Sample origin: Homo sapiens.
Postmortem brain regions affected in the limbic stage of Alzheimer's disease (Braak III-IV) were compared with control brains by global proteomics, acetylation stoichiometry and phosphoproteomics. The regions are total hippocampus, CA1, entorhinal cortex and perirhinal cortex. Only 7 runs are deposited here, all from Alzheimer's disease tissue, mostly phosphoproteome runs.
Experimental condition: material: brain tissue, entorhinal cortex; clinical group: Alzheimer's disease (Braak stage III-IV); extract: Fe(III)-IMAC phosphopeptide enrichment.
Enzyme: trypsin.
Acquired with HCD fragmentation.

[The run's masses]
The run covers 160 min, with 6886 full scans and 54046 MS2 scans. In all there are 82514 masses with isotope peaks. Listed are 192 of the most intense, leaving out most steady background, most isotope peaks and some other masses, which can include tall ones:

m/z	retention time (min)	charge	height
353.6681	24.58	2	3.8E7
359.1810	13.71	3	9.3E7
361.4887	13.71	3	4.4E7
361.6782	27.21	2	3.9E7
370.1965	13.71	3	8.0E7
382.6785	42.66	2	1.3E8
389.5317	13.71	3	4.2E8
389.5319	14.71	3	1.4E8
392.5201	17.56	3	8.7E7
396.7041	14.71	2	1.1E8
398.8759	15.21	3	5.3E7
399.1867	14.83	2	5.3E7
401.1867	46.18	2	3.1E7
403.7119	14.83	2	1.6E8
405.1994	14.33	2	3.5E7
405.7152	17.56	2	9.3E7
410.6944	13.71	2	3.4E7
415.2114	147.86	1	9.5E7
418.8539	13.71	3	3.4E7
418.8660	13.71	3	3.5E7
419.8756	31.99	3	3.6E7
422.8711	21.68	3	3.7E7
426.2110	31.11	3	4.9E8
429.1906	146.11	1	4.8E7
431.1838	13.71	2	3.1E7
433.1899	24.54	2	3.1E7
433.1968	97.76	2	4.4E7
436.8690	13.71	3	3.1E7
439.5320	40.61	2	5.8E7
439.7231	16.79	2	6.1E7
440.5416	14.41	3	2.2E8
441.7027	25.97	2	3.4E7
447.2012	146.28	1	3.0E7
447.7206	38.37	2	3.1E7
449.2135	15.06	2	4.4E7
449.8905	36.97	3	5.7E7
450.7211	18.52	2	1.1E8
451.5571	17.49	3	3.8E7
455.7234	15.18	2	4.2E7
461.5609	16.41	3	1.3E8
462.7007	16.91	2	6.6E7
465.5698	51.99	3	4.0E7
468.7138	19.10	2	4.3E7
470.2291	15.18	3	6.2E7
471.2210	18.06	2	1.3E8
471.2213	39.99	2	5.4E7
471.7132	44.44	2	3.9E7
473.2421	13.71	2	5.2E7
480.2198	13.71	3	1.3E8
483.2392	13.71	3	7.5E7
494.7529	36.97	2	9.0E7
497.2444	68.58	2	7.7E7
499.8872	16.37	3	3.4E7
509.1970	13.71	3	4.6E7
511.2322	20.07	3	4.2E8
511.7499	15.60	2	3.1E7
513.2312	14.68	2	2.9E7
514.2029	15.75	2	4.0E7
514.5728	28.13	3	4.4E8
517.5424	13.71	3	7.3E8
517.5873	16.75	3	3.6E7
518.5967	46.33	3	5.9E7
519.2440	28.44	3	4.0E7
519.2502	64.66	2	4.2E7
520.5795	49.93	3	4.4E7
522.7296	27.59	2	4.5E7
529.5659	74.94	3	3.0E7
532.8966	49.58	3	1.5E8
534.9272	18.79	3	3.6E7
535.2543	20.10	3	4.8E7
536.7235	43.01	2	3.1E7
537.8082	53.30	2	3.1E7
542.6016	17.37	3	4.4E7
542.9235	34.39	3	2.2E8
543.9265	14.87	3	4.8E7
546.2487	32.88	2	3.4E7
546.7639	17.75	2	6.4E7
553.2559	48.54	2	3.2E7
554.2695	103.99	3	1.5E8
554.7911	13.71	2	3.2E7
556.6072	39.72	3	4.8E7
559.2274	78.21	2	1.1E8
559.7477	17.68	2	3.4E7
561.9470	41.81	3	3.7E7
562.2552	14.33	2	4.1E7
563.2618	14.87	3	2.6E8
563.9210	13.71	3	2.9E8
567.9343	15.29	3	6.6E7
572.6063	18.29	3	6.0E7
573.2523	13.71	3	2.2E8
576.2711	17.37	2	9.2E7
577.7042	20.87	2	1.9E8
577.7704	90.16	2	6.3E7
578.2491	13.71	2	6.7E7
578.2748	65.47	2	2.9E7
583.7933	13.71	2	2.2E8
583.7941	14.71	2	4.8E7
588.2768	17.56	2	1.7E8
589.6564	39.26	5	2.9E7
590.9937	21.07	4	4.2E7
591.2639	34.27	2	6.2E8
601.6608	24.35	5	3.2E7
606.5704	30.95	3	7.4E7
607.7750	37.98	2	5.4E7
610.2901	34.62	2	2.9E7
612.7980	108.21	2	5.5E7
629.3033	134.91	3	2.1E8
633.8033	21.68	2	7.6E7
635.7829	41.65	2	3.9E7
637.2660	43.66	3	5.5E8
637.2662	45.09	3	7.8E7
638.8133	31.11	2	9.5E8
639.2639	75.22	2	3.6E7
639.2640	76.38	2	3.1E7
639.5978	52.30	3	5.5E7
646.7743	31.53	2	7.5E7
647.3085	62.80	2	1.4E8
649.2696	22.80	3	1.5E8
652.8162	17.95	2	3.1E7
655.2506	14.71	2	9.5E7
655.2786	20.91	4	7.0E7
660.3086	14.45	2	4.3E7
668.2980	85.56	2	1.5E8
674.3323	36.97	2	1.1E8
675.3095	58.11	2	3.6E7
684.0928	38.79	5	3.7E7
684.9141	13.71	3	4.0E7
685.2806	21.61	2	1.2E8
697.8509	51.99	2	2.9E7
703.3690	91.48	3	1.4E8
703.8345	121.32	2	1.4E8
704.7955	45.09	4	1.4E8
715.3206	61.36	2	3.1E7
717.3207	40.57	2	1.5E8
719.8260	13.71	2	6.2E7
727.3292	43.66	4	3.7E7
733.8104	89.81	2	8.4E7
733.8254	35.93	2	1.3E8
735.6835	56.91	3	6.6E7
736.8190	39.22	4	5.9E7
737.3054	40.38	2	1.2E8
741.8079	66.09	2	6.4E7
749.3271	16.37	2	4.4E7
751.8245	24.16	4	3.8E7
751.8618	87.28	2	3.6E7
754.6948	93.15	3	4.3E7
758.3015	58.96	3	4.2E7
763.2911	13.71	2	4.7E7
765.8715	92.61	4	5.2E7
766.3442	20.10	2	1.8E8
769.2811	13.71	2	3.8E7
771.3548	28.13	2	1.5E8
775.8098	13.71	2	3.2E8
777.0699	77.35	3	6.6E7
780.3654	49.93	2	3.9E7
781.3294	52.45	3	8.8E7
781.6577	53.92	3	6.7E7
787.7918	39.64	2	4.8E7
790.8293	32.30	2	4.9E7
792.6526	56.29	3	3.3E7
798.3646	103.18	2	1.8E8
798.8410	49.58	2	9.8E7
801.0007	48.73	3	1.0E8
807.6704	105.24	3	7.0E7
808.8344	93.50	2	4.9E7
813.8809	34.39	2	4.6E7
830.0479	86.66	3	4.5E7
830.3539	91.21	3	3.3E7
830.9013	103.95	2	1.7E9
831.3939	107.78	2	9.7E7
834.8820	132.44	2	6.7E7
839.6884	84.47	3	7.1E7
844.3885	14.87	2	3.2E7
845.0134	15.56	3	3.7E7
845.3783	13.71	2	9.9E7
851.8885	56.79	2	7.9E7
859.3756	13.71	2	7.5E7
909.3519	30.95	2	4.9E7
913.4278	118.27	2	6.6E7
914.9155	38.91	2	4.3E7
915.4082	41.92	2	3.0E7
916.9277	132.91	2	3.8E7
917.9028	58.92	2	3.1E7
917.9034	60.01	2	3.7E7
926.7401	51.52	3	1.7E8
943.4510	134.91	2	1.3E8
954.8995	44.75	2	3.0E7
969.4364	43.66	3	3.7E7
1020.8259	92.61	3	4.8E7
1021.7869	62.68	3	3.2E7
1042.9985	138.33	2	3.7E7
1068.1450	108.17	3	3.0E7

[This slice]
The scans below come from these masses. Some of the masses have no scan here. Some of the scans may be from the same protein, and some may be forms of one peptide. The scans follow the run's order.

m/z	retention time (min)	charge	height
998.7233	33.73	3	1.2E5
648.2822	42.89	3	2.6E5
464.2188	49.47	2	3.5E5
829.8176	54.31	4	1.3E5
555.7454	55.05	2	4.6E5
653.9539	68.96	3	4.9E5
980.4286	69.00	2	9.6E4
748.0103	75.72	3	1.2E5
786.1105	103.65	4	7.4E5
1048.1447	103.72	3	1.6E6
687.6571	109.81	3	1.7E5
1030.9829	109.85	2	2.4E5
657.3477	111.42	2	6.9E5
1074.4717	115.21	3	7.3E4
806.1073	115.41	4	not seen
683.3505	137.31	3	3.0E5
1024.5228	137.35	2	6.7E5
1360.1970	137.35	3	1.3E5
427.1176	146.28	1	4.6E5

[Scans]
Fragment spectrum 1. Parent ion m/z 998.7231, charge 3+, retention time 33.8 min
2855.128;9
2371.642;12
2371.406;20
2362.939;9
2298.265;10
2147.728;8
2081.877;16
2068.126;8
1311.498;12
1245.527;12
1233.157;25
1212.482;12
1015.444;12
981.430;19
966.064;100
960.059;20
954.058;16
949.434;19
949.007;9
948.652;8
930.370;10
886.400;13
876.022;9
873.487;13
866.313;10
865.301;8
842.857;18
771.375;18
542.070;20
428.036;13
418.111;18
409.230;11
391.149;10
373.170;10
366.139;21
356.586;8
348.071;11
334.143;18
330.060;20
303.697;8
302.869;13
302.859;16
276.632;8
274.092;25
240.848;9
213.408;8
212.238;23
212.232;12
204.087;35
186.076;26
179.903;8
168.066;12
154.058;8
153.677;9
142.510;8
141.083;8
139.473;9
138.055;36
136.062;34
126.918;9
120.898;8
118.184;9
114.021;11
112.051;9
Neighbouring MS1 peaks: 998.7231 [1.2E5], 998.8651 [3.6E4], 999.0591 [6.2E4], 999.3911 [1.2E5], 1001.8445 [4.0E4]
Ion assignments:
  373.170 b4
  391.149 DTSS internal
  409.230 y3
  771.375 y7
  842.857 y16-H3PO4^2
  866.313 b17-H2O^2
  886.400 y8
  966.064 p-H3PO4^3
  1015.444 y9
  1212.482 b12
  1245.527 y11
  1311.498 y24^2
Leading candidate: VGDTGSQEGDHEPS[Phospho]GSETEEDTSSSPHR [possible, 50%]; alternatively VGDTGSQEGDHEPSGS[Phospho]ETEEDTSSSPHR [unlikely, 35%]
The peaks do not settle the modification site.

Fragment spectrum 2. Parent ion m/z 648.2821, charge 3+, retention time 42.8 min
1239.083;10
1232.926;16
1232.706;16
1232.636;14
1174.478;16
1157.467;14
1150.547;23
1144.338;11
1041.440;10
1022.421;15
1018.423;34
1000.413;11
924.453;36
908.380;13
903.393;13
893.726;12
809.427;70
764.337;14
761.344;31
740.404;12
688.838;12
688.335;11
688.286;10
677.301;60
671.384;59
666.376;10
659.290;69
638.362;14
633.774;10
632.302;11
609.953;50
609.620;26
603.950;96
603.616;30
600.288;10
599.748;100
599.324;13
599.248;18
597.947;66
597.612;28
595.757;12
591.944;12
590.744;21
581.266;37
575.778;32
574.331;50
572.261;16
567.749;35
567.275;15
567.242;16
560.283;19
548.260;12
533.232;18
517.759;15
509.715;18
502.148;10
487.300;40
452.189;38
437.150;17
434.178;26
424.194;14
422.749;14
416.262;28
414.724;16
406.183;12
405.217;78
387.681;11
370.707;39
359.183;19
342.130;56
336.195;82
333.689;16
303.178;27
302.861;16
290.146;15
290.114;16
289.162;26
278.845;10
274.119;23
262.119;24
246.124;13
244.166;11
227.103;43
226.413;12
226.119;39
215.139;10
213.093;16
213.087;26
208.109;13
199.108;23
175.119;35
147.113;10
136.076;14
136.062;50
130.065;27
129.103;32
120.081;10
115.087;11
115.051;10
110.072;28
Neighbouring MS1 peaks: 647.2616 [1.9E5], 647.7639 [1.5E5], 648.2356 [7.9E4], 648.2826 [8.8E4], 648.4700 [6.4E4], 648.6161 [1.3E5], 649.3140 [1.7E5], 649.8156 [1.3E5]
Ion assignments:
  110.072 H immonium
  175.119 y1
  303.178 y2
  336.195 y6^2
  342.130 PED internal
  370.707 y7-H3PO4^2
  387.681 b7^2
  416.262 y3
  424.194 a4
  434.178 b4-H2O
  452.189 b4
  487.300 y4
  509.715 b9^2
  567.242 PQPED internal
  574.331 y5
  633.774 y11^2
  659.290 b6-H2O
  671.384 y6
  677.301 b6
  740.404 y7-H3PO4
  903.393 b8
  908.380 y8-NH3
  1000.413 b9-H2O
  1018.423 b9
  1174.478 b11-H3PO4
Leading candidate: ENAHPQPEDSS[Phospho]PSALQR [probable, 95%]

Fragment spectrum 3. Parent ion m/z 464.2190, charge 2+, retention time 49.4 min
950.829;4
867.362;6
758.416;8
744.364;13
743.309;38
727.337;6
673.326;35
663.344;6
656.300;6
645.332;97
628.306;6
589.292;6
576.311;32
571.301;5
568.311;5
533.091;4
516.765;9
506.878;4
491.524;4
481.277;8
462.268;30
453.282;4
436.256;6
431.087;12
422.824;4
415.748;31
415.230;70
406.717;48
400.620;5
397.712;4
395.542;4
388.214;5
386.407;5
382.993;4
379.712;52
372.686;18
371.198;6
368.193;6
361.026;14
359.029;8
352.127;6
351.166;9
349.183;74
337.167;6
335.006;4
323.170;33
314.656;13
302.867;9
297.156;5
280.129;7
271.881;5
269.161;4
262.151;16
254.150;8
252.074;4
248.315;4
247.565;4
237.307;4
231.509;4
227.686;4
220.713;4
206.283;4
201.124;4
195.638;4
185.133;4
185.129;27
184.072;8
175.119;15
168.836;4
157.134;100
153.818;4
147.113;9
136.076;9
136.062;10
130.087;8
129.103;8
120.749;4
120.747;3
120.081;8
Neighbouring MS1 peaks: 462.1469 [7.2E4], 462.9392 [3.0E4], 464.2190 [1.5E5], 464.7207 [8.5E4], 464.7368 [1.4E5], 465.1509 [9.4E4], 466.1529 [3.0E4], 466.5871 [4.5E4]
Ion assignments:
  157.134 a2
  175.119 y1
  185.129 b2
  201.124 LS internal
  254.150 b3-H3PO4
  262.151 y2
  323.170 y6-H3PO4^2
  349.183 y3
  352.127 b3
  368.193 b4-H3PO4
  379.712 y7-H3PO4^2
  415.230 p-H3PO4^2
  462.268 y4
  481.277 b5-H3PO4
  568.311 b6-H3PO4
  576.311 y5
  645.332 y6-H3PO4
  743.309 y6
  758.416 y7-H3PO4
Leading candidate: ALS[Phospho]NLSSR [confident, 99%]

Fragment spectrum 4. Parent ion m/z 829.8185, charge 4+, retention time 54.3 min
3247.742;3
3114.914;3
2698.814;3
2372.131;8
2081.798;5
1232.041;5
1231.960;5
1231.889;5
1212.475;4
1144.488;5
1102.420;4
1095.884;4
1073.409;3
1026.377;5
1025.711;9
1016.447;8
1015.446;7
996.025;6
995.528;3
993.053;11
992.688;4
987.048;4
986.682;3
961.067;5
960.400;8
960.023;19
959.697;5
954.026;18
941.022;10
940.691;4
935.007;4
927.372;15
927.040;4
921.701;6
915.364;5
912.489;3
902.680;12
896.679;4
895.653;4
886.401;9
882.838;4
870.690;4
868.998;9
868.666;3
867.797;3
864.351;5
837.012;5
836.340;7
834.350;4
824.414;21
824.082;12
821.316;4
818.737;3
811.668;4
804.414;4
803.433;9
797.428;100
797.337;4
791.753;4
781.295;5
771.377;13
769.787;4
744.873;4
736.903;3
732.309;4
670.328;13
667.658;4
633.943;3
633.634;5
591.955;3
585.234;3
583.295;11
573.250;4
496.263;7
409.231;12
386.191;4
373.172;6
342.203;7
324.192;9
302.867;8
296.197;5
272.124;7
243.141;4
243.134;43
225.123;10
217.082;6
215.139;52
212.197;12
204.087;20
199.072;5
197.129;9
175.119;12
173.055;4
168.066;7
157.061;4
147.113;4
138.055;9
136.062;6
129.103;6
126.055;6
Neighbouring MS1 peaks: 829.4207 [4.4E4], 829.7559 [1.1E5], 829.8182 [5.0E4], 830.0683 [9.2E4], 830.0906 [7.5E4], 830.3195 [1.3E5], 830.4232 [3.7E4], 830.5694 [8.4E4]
Ion assignments:
  175.119 y1
  215.139 a2
  225.123 b2-H2O
  243.134 b2
  272.124 VGD internal
  324.192 b3-H2O
  342.203 b3
  373.172 VGDT internal
  386.191 y7^2
  409.231 y3
  496.263 y4
  583.295 y5
  670.328 y6
  771.377 y7
  882.838 y16-H3PO4^2
  886.401 y8
  935.007 y25^3
  1015.446 y9
  1016.447 b10
  1073.409 y19-H3PO4^2
  1102.420 b21-H3PO4^2
  1144.488 y10
Leading candidate: ELVGDTGSQEGDHEPS[Phospho]GS[Phospho]ETEEDTSSSPHR [likely, 65%]; alternatively ELVGDTGSQEGDHEPS[Phospho]GSET[Phospho]EEDTSSSPHR [unlikely, 15%]; alternatively ELVGDTGSQEGDHEPSGS[Phospho]ET[Phospho]EEDTSSSPHR [unlikely, 15%]
The peaks do not settle the modification site.

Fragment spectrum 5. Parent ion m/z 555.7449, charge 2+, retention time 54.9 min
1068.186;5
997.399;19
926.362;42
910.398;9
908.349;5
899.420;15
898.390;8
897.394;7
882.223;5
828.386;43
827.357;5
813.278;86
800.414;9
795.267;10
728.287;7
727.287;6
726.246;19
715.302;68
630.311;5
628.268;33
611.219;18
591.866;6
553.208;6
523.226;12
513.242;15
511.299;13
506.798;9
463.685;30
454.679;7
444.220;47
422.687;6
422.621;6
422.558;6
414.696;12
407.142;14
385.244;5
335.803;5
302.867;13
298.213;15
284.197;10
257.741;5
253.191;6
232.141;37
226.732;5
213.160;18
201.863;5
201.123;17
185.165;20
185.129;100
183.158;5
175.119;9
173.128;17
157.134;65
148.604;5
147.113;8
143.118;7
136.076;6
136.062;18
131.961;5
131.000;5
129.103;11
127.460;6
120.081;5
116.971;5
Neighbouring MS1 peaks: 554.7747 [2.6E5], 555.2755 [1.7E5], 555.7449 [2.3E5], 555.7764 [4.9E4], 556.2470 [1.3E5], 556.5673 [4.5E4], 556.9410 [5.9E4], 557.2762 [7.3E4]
Ion assignments:
  157.134 a2
  173.128 LS-CO internal
  175.119 y1
  185.129 b2
  201.123 LS internal
  232.141 y2
  298.213 b3
  385.244 b4
  407.142 y7^2
  414.696 y8-H3PO4^2
  444.220 y4
  454.679 y8-H2O^2
  463.685 y8^2
  513.242 y5-H3PO4
  611.219 y5
  628.268 y6-H3PO4
  715.302 y7-H3PO4
  726.246 y6
  795.267 y7-H2O
  813.278 y7
  828.386 y8-H3PO4
  899.420 y9-H3PO4
  908.349 y8-H2O
  926.362 y8
  997.399 y9
Leading candidate: LALSDS[Phospho]PDGR [confident, 99%]

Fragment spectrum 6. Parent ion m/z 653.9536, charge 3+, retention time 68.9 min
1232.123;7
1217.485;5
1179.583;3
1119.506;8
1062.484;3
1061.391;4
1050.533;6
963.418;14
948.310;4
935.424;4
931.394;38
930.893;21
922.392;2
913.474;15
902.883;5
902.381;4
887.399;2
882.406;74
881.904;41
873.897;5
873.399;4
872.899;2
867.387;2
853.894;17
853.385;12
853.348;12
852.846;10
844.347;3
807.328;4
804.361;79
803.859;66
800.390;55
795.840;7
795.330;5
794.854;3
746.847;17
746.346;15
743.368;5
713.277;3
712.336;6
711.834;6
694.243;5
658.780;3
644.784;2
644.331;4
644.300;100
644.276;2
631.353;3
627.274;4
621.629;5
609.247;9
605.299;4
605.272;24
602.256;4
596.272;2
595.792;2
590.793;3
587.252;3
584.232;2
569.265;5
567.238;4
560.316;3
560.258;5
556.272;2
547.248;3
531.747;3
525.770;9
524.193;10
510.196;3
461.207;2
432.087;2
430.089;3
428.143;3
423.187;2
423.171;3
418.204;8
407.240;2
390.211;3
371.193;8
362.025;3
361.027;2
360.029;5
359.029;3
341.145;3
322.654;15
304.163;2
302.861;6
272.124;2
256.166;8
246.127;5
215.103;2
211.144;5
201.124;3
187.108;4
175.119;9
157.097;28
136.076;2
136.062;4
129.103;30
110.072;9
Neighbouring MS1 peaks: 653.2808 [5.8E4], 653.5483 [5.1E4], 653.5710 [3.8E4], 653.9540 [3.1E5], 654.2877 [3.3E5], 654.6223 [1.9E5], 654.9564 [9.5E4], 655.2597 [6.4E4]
Ion assignments:
  110.072 H immonium
  129.103 a2
  157.097 b2
  175.119 y1
  187.108 VD-CO internal
  215.103 VD internal
  256.166 b3
  272.124 GVD internal
  304.163 y2
  322.654 y5^2
  341.145 PEN internal
  371.193 b4
  407.240 HLGV internal
  418.204 y3
  510.196 DQEH internal
  524.193 b9^2
  525.770 y9^2
  531.747 b10-H3PO4^2
  547.248 y4
  560.258 b11-H3PO4^2
  609.247 b11^2
  627.274 y5-NH3
  644.300 y5
  658.780 b12^2
  711.834 y12^2
  712.336 y12^2 isotope
  743.368 y6
  746.346 y13-H3PO4^2
  746.847 y13-H3PO4^2 isotope
  795.330 y13^2
  800.390 y7
  803.859 y14-H3PO4^2
  804.361 y14-H3PO4^2 isotope
  852.846 y14^2
  853.348 y14^2 isotope
  853.385 y15-H3PO4^2
  853.894 y15-H3PO4^2 isotope
  881.904 y16-H3PO4^2
  882.406 y16-H3PO4^2 isotope
  902.381 y15^2
  902.883 y15^2 isotope
  913.474 y8
  930.893 y16^2
  931.394 y16^2 isotope
  1050.533 y9
  1062.484 b10-H3PO4
  1119.506 b11-H3PO4
  1179.583 y10
  1217.485 b11
Leading candidate: VGVDS[Phospho]DQEHLGVPENER [confident, 99%]

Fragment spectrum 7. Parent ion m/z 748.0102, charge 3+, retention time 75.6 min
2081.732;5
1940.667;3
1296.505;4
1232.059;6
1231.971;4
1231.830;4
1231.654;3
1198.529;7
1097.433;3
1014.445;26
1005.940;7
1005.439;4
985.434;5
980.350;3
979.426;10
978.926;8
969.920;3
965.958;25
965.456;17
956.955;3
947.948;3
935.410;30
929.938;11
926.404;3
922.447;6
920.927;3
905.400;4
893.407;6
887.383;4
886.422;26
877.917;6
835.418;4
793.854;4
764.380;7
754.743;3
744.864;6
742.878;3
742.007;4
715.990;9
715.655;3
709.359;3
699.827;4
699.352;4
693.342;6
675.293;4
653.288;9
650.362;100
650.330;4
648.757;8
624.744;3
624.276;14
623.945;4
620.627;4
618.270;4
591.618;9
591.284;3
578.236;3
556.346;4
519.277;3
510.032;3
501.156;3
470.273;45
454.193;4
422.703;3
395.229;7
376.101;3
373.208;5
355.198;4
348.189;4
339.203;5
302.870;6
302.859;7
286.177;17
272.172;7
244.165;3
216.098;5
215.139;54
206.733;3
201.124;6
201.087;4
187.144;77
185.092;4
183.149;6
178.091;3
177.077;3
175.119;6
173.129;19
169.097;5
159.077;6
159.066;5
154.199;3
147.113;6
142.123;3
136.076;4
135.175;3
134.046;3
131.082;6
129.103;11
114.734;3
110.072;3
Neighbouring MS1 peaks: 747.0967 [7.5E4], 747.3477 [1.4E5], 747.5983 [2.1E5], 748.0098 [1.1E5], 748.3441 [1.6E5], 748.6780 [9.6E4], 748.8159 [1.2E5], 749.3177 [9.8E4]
Ion assignments:
  110.072 H immonium
  129.103 y1-H2O
  147.113 y1
  187.144 a2
  215.139 b2
  286.177 b3
  348.189 y4
  355.198 b4-H2O
  373.208 b4
  742.007 p-H2O^3
  744.864 y15-H3PO4^2
  793.854 y15^2
  886.422 y18-H3PO4^2
  926.404 y18-H2O^2
  929.938 y19-H3PO4^2
  935.410 y18^2
  965.456 y20-H3PO4^2
  965.958 y20-H3PO4^2 isotope
  969.920 y19-H2O^2
  978.926 y19^2
  979.426 y19^2 isotope
  1005.439 y20-H2O^2
  1005.940 y20-NH3^2
  1014.445 y20^2
  1097.433 y10
Leading candidate: TLASPADTAGFLHS[Phospho]SRDSGGSK [unlikely, 30%]; alternatively TLASPADTAGFLHSS[Phospho]RDSGGSK [unlikely, 30%]; alternatively TLASPADTAGFLHSSRDS[Phospho]GGSK [unlikely, 25%]
The peaks do not settle the modification site.

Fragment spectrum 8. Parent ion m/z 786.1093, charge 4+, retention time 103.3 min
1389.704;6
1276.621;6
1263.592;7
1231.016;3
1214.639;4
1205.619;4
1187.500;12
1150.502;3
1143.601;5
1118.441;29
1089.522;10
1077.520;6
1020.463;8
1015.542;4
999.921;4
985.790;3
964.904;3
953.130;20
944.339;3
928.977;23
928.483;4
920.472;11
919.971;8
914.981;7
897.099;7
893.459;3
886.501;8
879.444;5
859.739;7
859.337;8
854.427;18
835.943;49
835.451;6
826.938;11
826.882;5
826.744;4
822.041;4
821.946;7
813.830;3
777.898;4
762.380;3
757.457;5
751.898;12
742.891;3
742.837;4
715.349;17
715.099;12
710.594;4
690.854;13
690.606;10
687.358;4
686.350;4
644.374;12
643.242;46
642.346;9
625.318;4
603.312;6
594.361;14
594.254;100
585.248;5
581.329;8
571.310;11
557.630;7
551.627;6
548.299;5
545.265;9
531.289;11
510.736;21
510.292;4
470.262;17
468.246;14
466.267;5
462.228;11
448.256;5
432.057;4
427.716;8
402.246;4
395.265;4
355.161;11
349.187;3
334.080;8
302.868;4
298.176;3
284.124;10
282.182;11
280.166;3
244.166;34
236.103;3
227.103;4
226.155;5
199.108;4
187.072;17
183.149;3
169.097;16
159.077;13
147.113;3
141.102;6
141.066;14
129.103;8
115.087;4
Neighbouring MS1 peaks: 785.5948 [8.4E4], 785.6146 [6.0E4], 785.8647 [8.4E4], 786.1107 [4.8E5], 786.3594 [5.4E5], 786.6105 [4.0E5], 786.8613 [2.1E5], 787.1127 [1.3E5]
Ion assignments:
  169.097 b2-H3PO4
  402.246 y3
  531.289 y4
  644.374 y5
  757.457 y6
  859.337 b15^2
  886.501 y7
  999.921 b18^2
  1015.542 y8
  1143.601 y9
  1214.639 y10
Leading candidate: S[Phospho]VVNSPHHSTQSDTC[Carbamidomethyl]PLAQEEILEINR [likely, 75%]; alternatively SVVNS[Phospho]PHHSTQSDTC[Carbamidomethyl]PLAQEEILEINR [unlikely, 10%]
The peaks do not settle the modification site.

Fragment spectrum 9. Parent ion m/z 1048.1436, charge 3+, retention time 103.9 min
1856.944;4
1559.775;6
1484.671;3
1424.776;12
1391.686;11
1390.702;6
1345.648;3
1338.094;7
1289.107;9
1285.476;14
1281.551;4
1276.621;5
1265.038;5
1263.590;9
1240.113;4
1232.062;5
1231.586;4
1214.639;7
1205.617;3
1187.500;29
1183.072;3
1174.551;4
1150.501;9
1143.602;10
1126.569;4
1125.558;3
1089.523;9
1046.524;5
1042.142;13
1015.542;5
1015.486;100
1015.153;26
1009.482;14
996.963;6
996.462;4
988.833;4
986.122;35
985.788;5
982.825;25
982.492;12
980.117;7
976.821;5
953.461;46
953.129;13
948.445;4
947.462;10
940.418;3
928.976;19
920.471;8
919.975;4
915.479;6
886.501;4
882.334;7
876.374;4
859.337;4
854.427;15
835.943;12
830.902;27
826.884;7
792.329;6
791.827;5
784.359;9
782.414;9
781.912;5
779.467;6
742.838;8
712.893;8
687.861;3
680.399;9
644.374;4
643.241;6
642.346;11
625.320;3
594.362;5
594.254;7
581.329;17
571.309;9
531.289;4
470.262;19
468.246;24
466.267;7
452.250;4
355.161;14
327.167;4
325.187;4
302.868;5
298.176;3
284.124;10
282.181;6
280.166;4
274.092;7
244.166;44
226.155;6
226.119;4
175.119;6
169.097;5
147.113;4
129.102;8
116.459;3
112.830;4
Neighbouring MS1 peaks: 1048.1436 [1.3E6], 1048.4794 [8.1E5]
Ion assignments:
  169.097 b2-H3PO4
  175.119 y1
  531.289 y4
  644.374 y5
  712.893 y12^2
  886.501 y7
  1015.486 p-H3PO4^3
  1015.542 y8
  1042.142 p-H2O^3
  1126.569 y9-NH3
  1143.602 y9
  1214.639 y10
  1424.776 y12
Leading candidate: S[Phospho]VVN[Deamidated]SPHHSTQSDTC[Carbamidomethyl]PLAQEEILEINR [possible, 45%]; alternatively S[Phospho]VVNSPHHSTQSDTC[Carbamidomethyl]PLAQEEILEINR isolated at M+1 [unlikely, 25%]; alternatively S[Phospho]VVNSPHHSTQ[Deamidated]SDTC[Carbamidomethyl]PLAQEEILEINR [unlikely, 10%]
The 1 Da shift has two readings: isotope or deamidation.

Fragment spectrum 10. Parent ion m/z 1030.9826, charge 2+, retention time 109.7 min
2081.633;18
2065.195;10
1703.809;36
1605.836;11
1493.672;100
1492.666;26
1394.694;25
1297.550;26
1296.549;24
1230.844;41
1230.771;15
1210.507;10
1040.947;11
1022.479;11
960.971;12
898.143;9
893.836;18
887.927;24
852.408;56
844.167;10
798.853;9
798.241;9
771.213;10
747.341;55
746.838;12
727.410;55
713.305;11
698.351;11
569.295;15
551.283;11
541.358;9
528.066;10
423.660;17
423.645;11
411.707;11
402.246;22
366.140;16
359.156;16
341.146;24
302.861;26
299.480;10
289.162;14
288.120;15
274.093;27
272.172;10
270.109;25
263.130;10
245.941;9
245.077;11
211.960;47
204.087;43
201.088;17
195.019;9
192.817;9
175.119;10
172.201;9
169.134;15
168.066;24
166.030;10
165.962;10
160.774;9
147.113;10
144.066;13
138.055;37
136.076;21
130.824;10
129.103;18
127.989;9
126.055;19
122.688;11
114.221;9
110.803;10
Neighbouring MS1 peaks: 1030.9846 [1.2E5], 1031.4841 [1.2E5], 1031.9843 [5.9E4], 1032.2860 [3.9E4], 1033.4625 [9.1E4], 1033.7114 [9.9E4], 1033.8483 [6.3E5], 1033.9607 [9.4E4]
Ion assignments:
  175.119 y1
  201.088 b2
  270.109 b3-H2O
  288.120 b3
  289.162 y2
  341.146 b4-H2O
  359.156 b4
  402.246 y3
  551.283 b6-H2O
  569.295 b6
  727.410 y6
  746.838 y13^2
  1296.549 y11
  1297.550 y11 isotope
  1394.694 y13-H3PO4
  1492.666 y13
Leading candidate: AESAPLPVSADDT[Phospho]PEVLNR [likely, 80%]; alternatively AESAPLPVS[Phospho]ADDTPEVLNR [unlikely, 20%]
The peaks do not settle the modification site.

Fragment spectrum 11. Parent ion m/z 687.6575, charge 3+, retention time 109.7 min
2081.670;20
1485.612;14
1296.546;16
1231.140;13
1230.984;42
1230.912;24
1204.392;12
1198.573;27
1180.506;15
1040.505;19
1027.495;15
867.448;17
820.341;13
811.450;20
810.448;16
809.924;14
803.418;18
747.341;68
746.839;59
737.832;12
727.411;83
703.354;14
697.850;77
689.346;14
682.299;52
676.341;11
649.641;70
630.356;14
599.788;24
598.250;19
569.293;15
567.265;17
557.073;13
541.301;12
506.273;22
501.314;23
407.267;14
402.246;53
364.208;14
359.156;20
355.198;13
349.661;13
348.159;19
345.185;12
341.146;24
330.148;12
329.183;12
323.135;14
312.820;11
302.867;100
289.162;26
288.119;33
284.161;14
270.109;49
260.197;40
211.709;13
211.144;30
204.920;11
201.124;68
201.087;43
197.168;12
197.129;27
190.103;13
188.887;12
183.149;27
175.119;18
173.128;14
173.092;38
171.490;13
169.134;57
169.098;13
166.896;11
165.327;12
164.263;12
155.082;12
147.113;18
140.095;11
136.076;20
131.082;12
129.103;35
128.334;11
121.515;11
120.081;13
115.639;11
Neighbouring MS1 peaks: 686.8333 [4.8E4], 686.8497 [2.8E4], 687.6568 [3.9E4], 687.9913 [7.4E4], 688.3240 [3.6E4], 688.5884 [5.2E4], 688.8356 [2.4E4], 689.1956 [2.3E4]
Ion assignments:
  173.092 a2
  175.119 y1
  201.087 b2
  270.109 b3-H2O
  284.161 PVS internal
  288.119 b3
  289.162 y2
  341.146 b4-H2O
  355.198 PVSA internal
  359.156 b4
  364.208 y6^2
  402.246 y3
  407.267 PLPV internal
  501.314 y4
  541.301 a6
  569.293 b6
  599.788 y11-H3PO4^2
  630.356 y5
  697.850 y13-H3PO4^2
  727.411 y6
  737.832 y13-H2O^2
  746.839 y13^2
  747.341 y13^2 isotope
  810.448 y7-H3PO4
  1040.505 y9-H3PO4
  1198.573 y11-H3PO4
  1296.546 y11
Leading candidate: AESAPLPVSADDT[Phospho]PEVLNR [confident, 98%]

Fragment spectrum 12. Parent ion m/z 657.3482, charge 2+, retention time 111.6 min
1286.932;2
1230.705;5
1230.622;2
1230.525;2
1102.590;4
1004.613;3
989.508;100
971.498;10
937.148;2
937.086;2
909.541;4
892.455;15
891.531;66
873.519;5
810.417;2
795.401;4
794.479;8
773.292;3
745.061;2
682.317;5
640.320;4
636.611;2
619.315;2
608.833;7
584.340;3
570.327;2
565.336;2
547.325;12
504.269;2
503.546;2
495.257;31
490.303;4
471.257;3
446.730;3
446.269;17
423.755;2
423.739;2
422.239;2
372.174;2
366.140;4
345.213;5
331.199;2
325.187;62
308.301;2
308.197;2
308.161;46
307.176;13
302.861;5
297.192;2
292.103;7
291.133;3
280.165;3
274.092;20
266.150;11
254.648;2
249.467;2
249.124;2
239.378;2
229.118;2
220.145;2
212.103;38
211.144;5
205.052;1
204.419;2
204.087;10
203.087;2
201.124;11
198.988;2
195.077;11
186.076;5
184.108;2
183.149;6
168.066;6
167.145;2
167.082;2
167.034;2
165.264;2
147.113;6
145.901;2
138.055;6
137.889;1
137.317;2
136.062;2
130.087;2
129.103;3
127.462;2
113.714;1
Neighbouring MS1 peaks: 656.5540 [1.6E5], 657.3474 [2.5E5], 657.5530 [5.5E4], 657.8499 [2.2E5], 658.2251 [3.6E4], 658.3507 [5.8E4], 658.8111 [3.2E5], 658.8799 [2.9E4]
Ion assignments:
  129.103 y1-H2O
  130.087 y1-NH3
  147.113 y1
  183.149 PL-CO internal
  184.108 a2
  195.077 b2-NH3
  211.144 PL internal
  212.103 b2
  297.192 a3
  307.176 b3-H2O
  308.161 b3-NH3
  308.197 PLP internal
  325.187 b3
  345.213 y3
  422.239 b4
  446.269 y9-H3PO4^2
  446.730 y8^2
  471.257 y5-H3PO4
  495.257 y9^2
  584.340 y6-H3PO4
  682.317 y6
  794.479 y8-H3PO4
  795.401 y7
  891.531 y9-H3PO4
  892.455 y8
  971.498 y9-H2O
  989.508 y9
  1004.613 y10-H3PO4
  1102.590 y10
Leading candidate: NPLPPILGS[Phospho]PTK [confident, 99%]

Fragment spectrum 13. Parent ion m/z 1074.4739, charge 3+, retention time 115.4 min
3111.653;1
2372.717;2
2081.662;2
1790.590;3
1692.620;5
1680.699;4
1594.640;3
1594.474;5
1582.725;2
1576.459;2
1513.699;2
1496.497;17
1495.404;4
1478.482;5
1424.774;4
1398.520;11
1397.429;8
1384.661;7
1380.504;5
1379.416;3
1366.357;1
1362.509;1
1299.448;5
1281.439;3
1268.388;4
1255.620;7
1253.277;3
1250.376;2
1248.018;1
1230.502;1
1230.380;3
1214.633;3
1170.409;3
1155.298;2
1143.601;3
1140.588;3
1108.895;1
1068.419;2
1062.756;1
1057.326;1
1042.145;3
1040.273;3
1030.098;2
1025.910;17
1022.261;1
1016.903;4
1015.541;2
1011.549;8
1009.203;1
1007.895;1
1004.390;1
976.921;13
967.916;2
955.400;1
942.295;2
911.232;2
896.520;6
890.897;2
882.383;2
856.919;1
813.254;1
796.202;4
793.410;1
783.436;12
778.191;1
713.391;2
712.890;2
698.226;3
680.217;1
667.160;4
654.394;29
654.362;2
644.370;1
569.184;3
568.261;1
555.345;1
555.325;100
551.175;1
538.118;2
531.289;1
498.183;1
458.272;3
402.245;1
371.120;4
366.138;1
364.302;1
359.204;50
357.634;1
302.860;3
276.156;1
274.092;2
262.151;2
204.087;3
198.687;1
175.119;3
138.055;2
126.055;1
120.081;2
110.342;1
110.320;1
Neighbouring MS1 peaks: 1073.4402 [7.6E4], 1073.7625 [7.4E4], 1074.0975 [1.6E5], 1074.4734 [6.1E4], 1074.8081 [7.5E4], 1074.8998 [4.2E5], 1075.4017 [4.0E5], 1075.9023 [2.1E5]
Ion assignments:
  175.119 y1
  366.138 b3
  402.245 y3
  531.289 y4
  644.370 y5
  712.890 y12^2
  713.391 y12^2 isotope
  955.400 b17-H3PO4^2
  1004.390 b17^2
  1015.541 y8
  1143.601 y9
  1214.633 y10
  1424.774 y12
Leading candidate: S[Phospho]VVNS[Phospho]PHHSTQSDTC[Carbamidomethyl]PLAQEEILEINR [possible, 40%]; alternatively S[Phospho]VVNSPHHSTQS[Phospho]DTC[Carbamidomethyl]PLAQEEILEINR [unlikely, 15%]; alternatively S[Phospho]VVNSPHHS[Phospho]TQSDTC[Carbamidomethyl]PLAQEEILEINR [unlikely, 10%]; alternatively S[Phospho]VVNSPHHSTQSDT[Phospho]C[Carbamidomethyl]PLAQEEILEINR [unlikely, 10%]
The peaks do not settle the modification site.

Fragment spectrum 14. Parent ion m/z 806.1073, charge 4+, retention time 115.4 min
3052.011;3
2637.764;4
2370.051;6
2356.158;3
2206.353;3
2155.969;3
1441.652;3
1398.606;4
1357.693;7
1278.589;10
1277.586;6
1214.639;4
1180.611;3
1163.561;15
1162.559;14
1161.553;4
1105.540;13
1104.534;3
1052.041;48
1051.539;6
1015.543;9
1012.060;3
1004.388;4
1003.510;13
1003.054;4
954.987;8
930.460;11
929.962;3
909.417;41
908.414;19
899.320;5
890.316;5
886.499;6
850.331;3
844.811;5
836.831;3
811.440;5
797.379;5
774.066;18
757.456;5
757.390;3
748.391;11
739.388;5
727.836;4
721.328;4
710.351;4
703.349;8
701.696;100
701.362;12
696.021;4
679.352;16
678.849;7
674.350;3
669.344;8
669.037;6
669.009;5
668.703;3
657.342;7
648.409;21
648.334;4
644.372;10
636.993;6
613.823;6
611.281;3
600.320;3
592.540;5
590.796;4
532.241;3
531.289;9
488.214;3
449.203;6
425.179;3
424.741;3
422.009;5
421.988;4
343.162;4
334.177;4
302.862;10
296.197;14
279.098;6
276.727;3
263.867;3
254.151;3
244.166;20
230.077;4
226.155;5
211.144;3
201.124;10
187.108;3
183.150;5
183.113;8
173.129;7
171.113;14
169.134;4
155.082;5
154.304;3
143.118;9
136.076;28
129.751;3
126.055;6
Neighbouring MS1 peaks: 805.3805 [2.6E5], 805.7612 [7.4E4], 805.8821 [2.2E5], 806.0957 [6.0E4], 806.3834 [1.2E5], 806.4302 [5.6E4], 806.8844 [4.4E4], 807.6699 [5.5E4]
Ion assignments:
  187.108 b2
  531.289 y4
  644.372 y5
  703.349 b7-H3PO4
  757.456 y6
  850.331 b15-H3PO4^2
  886.499 y7
  890.316 b15-H2O^2
  899.320 b15^2
  1004.388 b17^2
  1015.543 y8
  1214.639 y10
Leading candidate: SVVNS[Phospho]PHHSTQS[Phospho]DTC[Carbamidomethyl]PLAQEEILEINR [unlikely, 25%]; alternatively SVVNS[Phospho]PHHS[Phospho]TQSDTC[Carbamidomethyl]PLAQEEILEINR [unlikely, 20%]; alternatively SVVNS[Phospho]PHHST[Phospho]QSDTC[Carbamidomethyl]PLAQEEILEINR [unlikely, 10%]; alternatively SVVNS[Phospho]PHHSTQSDT[Phospho]C[Carbamidomethyl]PLAQEEILEINR [unlikely, 10%]
The peaks do not settle the modification site.

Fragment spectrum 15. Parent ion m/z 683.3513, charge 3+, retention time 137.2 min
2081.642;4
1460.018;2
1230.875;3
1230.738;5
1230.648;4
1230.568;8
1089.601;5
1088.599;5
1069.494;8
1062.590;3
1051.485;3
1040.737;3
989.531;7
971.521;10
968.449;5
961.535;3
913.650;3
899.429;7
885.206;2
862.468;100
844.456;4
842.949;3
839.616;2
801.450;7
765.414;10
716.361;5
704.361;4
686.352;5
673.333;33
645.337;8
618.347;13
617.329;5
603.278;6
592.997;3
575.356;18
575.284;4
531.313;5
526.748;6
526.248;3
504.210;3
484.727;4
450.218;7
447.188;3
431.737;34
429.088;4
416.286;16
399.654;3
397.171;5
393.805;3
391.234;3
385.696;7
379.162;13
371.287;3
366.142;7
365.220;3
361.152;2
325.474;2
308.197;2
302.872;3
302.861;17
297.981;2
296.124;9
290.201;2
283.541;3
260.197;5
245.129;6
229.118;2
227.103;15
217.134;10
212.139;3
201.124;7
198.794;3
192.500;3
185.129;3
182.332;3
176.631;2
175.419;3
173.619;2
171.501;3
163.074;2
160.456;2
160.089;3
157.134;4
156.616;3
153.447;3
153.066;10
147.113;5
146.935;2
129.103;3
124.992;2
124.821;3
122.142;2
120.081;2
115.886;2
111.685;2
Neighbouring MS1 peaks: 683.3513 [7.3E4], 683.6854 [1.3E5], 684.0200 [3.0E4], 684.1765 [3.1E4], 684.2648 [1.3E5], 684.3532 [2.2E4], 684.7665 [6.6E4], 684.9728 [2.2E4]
Ion assignments:
  120.081 F immonium
  129.103 y1-H2O
  147.113 y1
  157.134 a2
  185.129 b2
  201.124 TV internal
  217.134 PF-CO internal
  227.103 PE internal
  245.129 PF internal
  260.197 y2
  308.197 PPL internal
  365.220 b4-H3PO4
  366.142 b3
  416.286 y4
  431.737 y8^2
  447.188 PFSN[Deamidated] internal
  504.210 PFSN[Deamidated]G internal
  531.313 y5
  575.356 b6-H3PO4
  603.278 PFSN[Deamidated]GV internal
  618.347 y6
  645.337 a6
  673.333 b6
  765.414 y7
  801.450 b8-H3PO4
  844.456 y8-H2O
  862.468 y8
  899.429 b8
  961.535 y9
  968.449 b9-H2O
  989.531 b10-H3PO4
  1062.590 y10
  1069.494 b10-H2O
  1088.599 b11-H3PO4
  1089.601 b11-H3PO4 isotope
Leading candidate: AIT[Phospho]PPLPESTVPFSN[Deamidated]GVLK [probable, 90%]

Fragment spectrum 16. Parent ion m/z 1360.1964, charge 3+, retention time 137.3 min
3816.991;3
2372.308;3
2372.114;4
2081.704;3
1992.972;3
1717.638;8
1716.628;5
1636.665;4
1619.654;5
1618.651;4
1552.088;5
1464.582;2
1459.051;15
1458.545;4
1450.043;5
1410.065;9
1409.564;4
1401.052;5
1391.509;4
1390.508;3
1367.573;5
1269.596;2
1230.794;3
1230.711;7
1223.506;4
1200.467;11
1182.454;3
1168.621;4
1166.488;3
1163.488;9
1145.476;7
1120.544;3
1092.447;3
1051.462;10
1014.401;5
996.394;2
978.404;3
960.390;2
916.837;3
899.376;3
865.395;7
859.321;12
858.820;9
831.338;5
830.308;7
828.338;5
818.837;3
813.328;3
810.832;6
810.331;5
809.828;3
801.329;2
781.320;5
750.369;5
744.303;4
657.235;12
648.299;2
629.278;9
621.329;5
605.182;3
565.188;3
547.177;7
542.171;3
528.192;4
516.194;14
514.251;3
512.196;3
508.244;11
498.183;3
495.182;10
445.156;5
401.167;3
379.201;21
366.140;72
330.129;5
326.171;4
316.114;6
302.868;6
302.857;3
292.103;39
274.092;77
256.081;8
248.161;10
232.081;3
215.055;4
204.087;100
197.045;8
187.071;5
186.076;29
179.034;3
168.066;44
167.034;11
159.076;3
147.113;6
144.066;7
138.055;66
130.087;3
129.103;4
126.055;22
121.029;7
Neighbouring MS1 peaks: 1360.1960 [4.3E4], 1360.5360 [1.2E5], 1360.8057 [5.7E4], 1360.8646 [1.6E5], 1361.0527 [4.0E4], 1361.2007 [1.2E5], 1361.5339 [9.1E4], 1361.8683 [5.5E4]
Ion assignments:
  129.103 y1-H2O
  130.087 y1-NH3
  147.113 y1
  159.076 a2
  187.071 b2
  248.161 y2
  316.114 b3
  326.171 PLD internal
  330.129 AEE internal
  379.201 y3
  401.167 AEEA internal
  445.156 b4
  498.183 b5-H2O
  508.244 y4
  516.194 b5
  621.329 y5
  629.278 b6
  744.303 b7
  750.369 y6
  781.320 y15-H3PO4^2
  809.828 y16-H3PO4^2
  813.328 b8-H2O
  830.308 y15^2
  831.338 b8
  858.820 y16^2
  859.321 y16^2 isotope
  865.395 y7
  960.390 b9-H2O
  978.404 b9
  1051.462 y9
  1092.447 b11
  1145.476 b12-H2O
  1163.488 b12
  1166.488 y10
  1223.506 y11
  1390.508 y12
  1391.509 y12 isotope
  1409.564 y28-H3PO4^2
  1410.065 y28-H3PO4^2 isotope
  1450.043 y28-NH3^2
  1458.545 y28^2
  1464.582 y14-H3PO4
  1618.651 y16-H3PO4
  1619.654 y16-H3PO4 isotope
  1716.628 y16
  1717.638 y16 isotope
Leading candidate: DAEEALDSFGGAPLDNSADDADADGPGDS[Phospho]GDGEDELEMTK [confident, 99%]

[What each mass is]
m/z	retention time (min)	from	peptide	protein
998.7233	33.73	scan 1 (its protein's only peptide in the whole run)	VGDTGSQEGDHEPS[Phospho]GSETEEDTSSSPHR (site uncertain)	SMIM13 (rests on one peptide)
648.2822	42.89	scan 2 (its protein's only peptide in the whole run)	ENAHPQPEDSS[Phospho]PSALQR	KCNH7 (rests on one peptide)
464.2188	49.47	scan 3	ALS[Phospho]NLSSR	CDS2
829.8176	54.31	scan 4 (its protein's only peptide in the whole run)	ELVGDTGSQEGDHEPS[Phospho]GS[Phospho]ETEEDTSSSPHR (site uncertain)	SMIM13 (rests on one peptide)
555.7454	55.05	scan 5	LALSDS[Phospho]PDGR	KCNC1
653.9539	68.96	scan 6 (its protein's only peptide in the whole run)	VGVDS[Phospho]DQEHLGVPENER	SLC9A6 (rests on one peptide)
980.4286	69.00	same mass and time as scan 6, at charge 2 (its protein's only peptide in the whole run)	VGVDS[Phospho]DQEHLGVPENER	SLC9A6 (rests on one peptide)
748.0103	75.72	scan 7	TLASPADTAGFLHS[Phospho]SRDSGGSK (site uncertain)	ULK1
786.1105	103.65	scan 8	S[Phospho]VVNSPHHSTQSDTC[Carbamidomethyl]PLAQEEILEINR (uncertain)	KCNC1, if the peptide is right
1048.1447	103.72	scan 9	S[Phospho]VVN[Deamidated]SPHHSTQSDTC[Carbamidomethyl]PLAQEEILEINR (uncertain)	KCNC1
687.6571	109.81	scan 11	AESAPLPVSADDT[Phospho]PEVLNR	CDS2
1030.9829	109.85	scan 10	AESAPLPVSADDT[Phospho]PEVLNR (site uncertain)	CDS2
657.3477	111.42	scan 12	NPLPPILGS[Phospho]PTK	ULK1
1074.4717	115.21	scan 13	S[Phospho]VVNS[Phospho]PHHSTQSDTC[Carbamidomethyl]PLAQEEILEINR (only a guess)	KCNC1, if the peptide is right
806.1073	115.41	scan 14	SVVNS[Phospho]PHHSTQS[Phospho]DTC[Carbamidomethyl]PLAQEEILEINR (only a guess)	KCNC1, if the peptide is right
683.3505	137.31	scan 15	AIT[Phospho]PPLPESTVPFSN[Deamidated]GVLK	AKAP1
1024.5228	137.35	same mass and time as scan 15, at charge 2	AIT[Phospho]PPLPESTVPFSN[Deamidated]GVLK	AKAP1
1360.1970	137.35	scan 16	DAEEALDSFGGAPLDNSADDADADGPGDS[Phospho]GDGEDELEMTK	KCNC1
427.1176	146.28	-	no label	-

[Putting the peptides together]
- Scans 1 and 4: 2 peptides of Small integral membrane protein 13 (SMIM13, P0DJ93). These scans cover residues 43-72 of its 91 residues.
- Scans 3, 10 and 11: 2 peptides of Phosphatidate cytidylyltransferase 2 (CDS2, O95674). These scans cover residues 39-65 of its 445 residues.
- Scans 5, 9 and 16: 3 peptides of Voltage-gated potassium channel KCNC1 (KCNC1, P48547). These scans cover residues 114-153, 155-164 and 474-500 of its 511 residues. Scans 8, 13 and 14 may belong here too.
- Scans 7 and 12: 2 peptides of Serine/threonine-protein kinase ULK1 (ULK1, O75385). These scans cover residues 327-348 and 615-626 of its 1050 residues.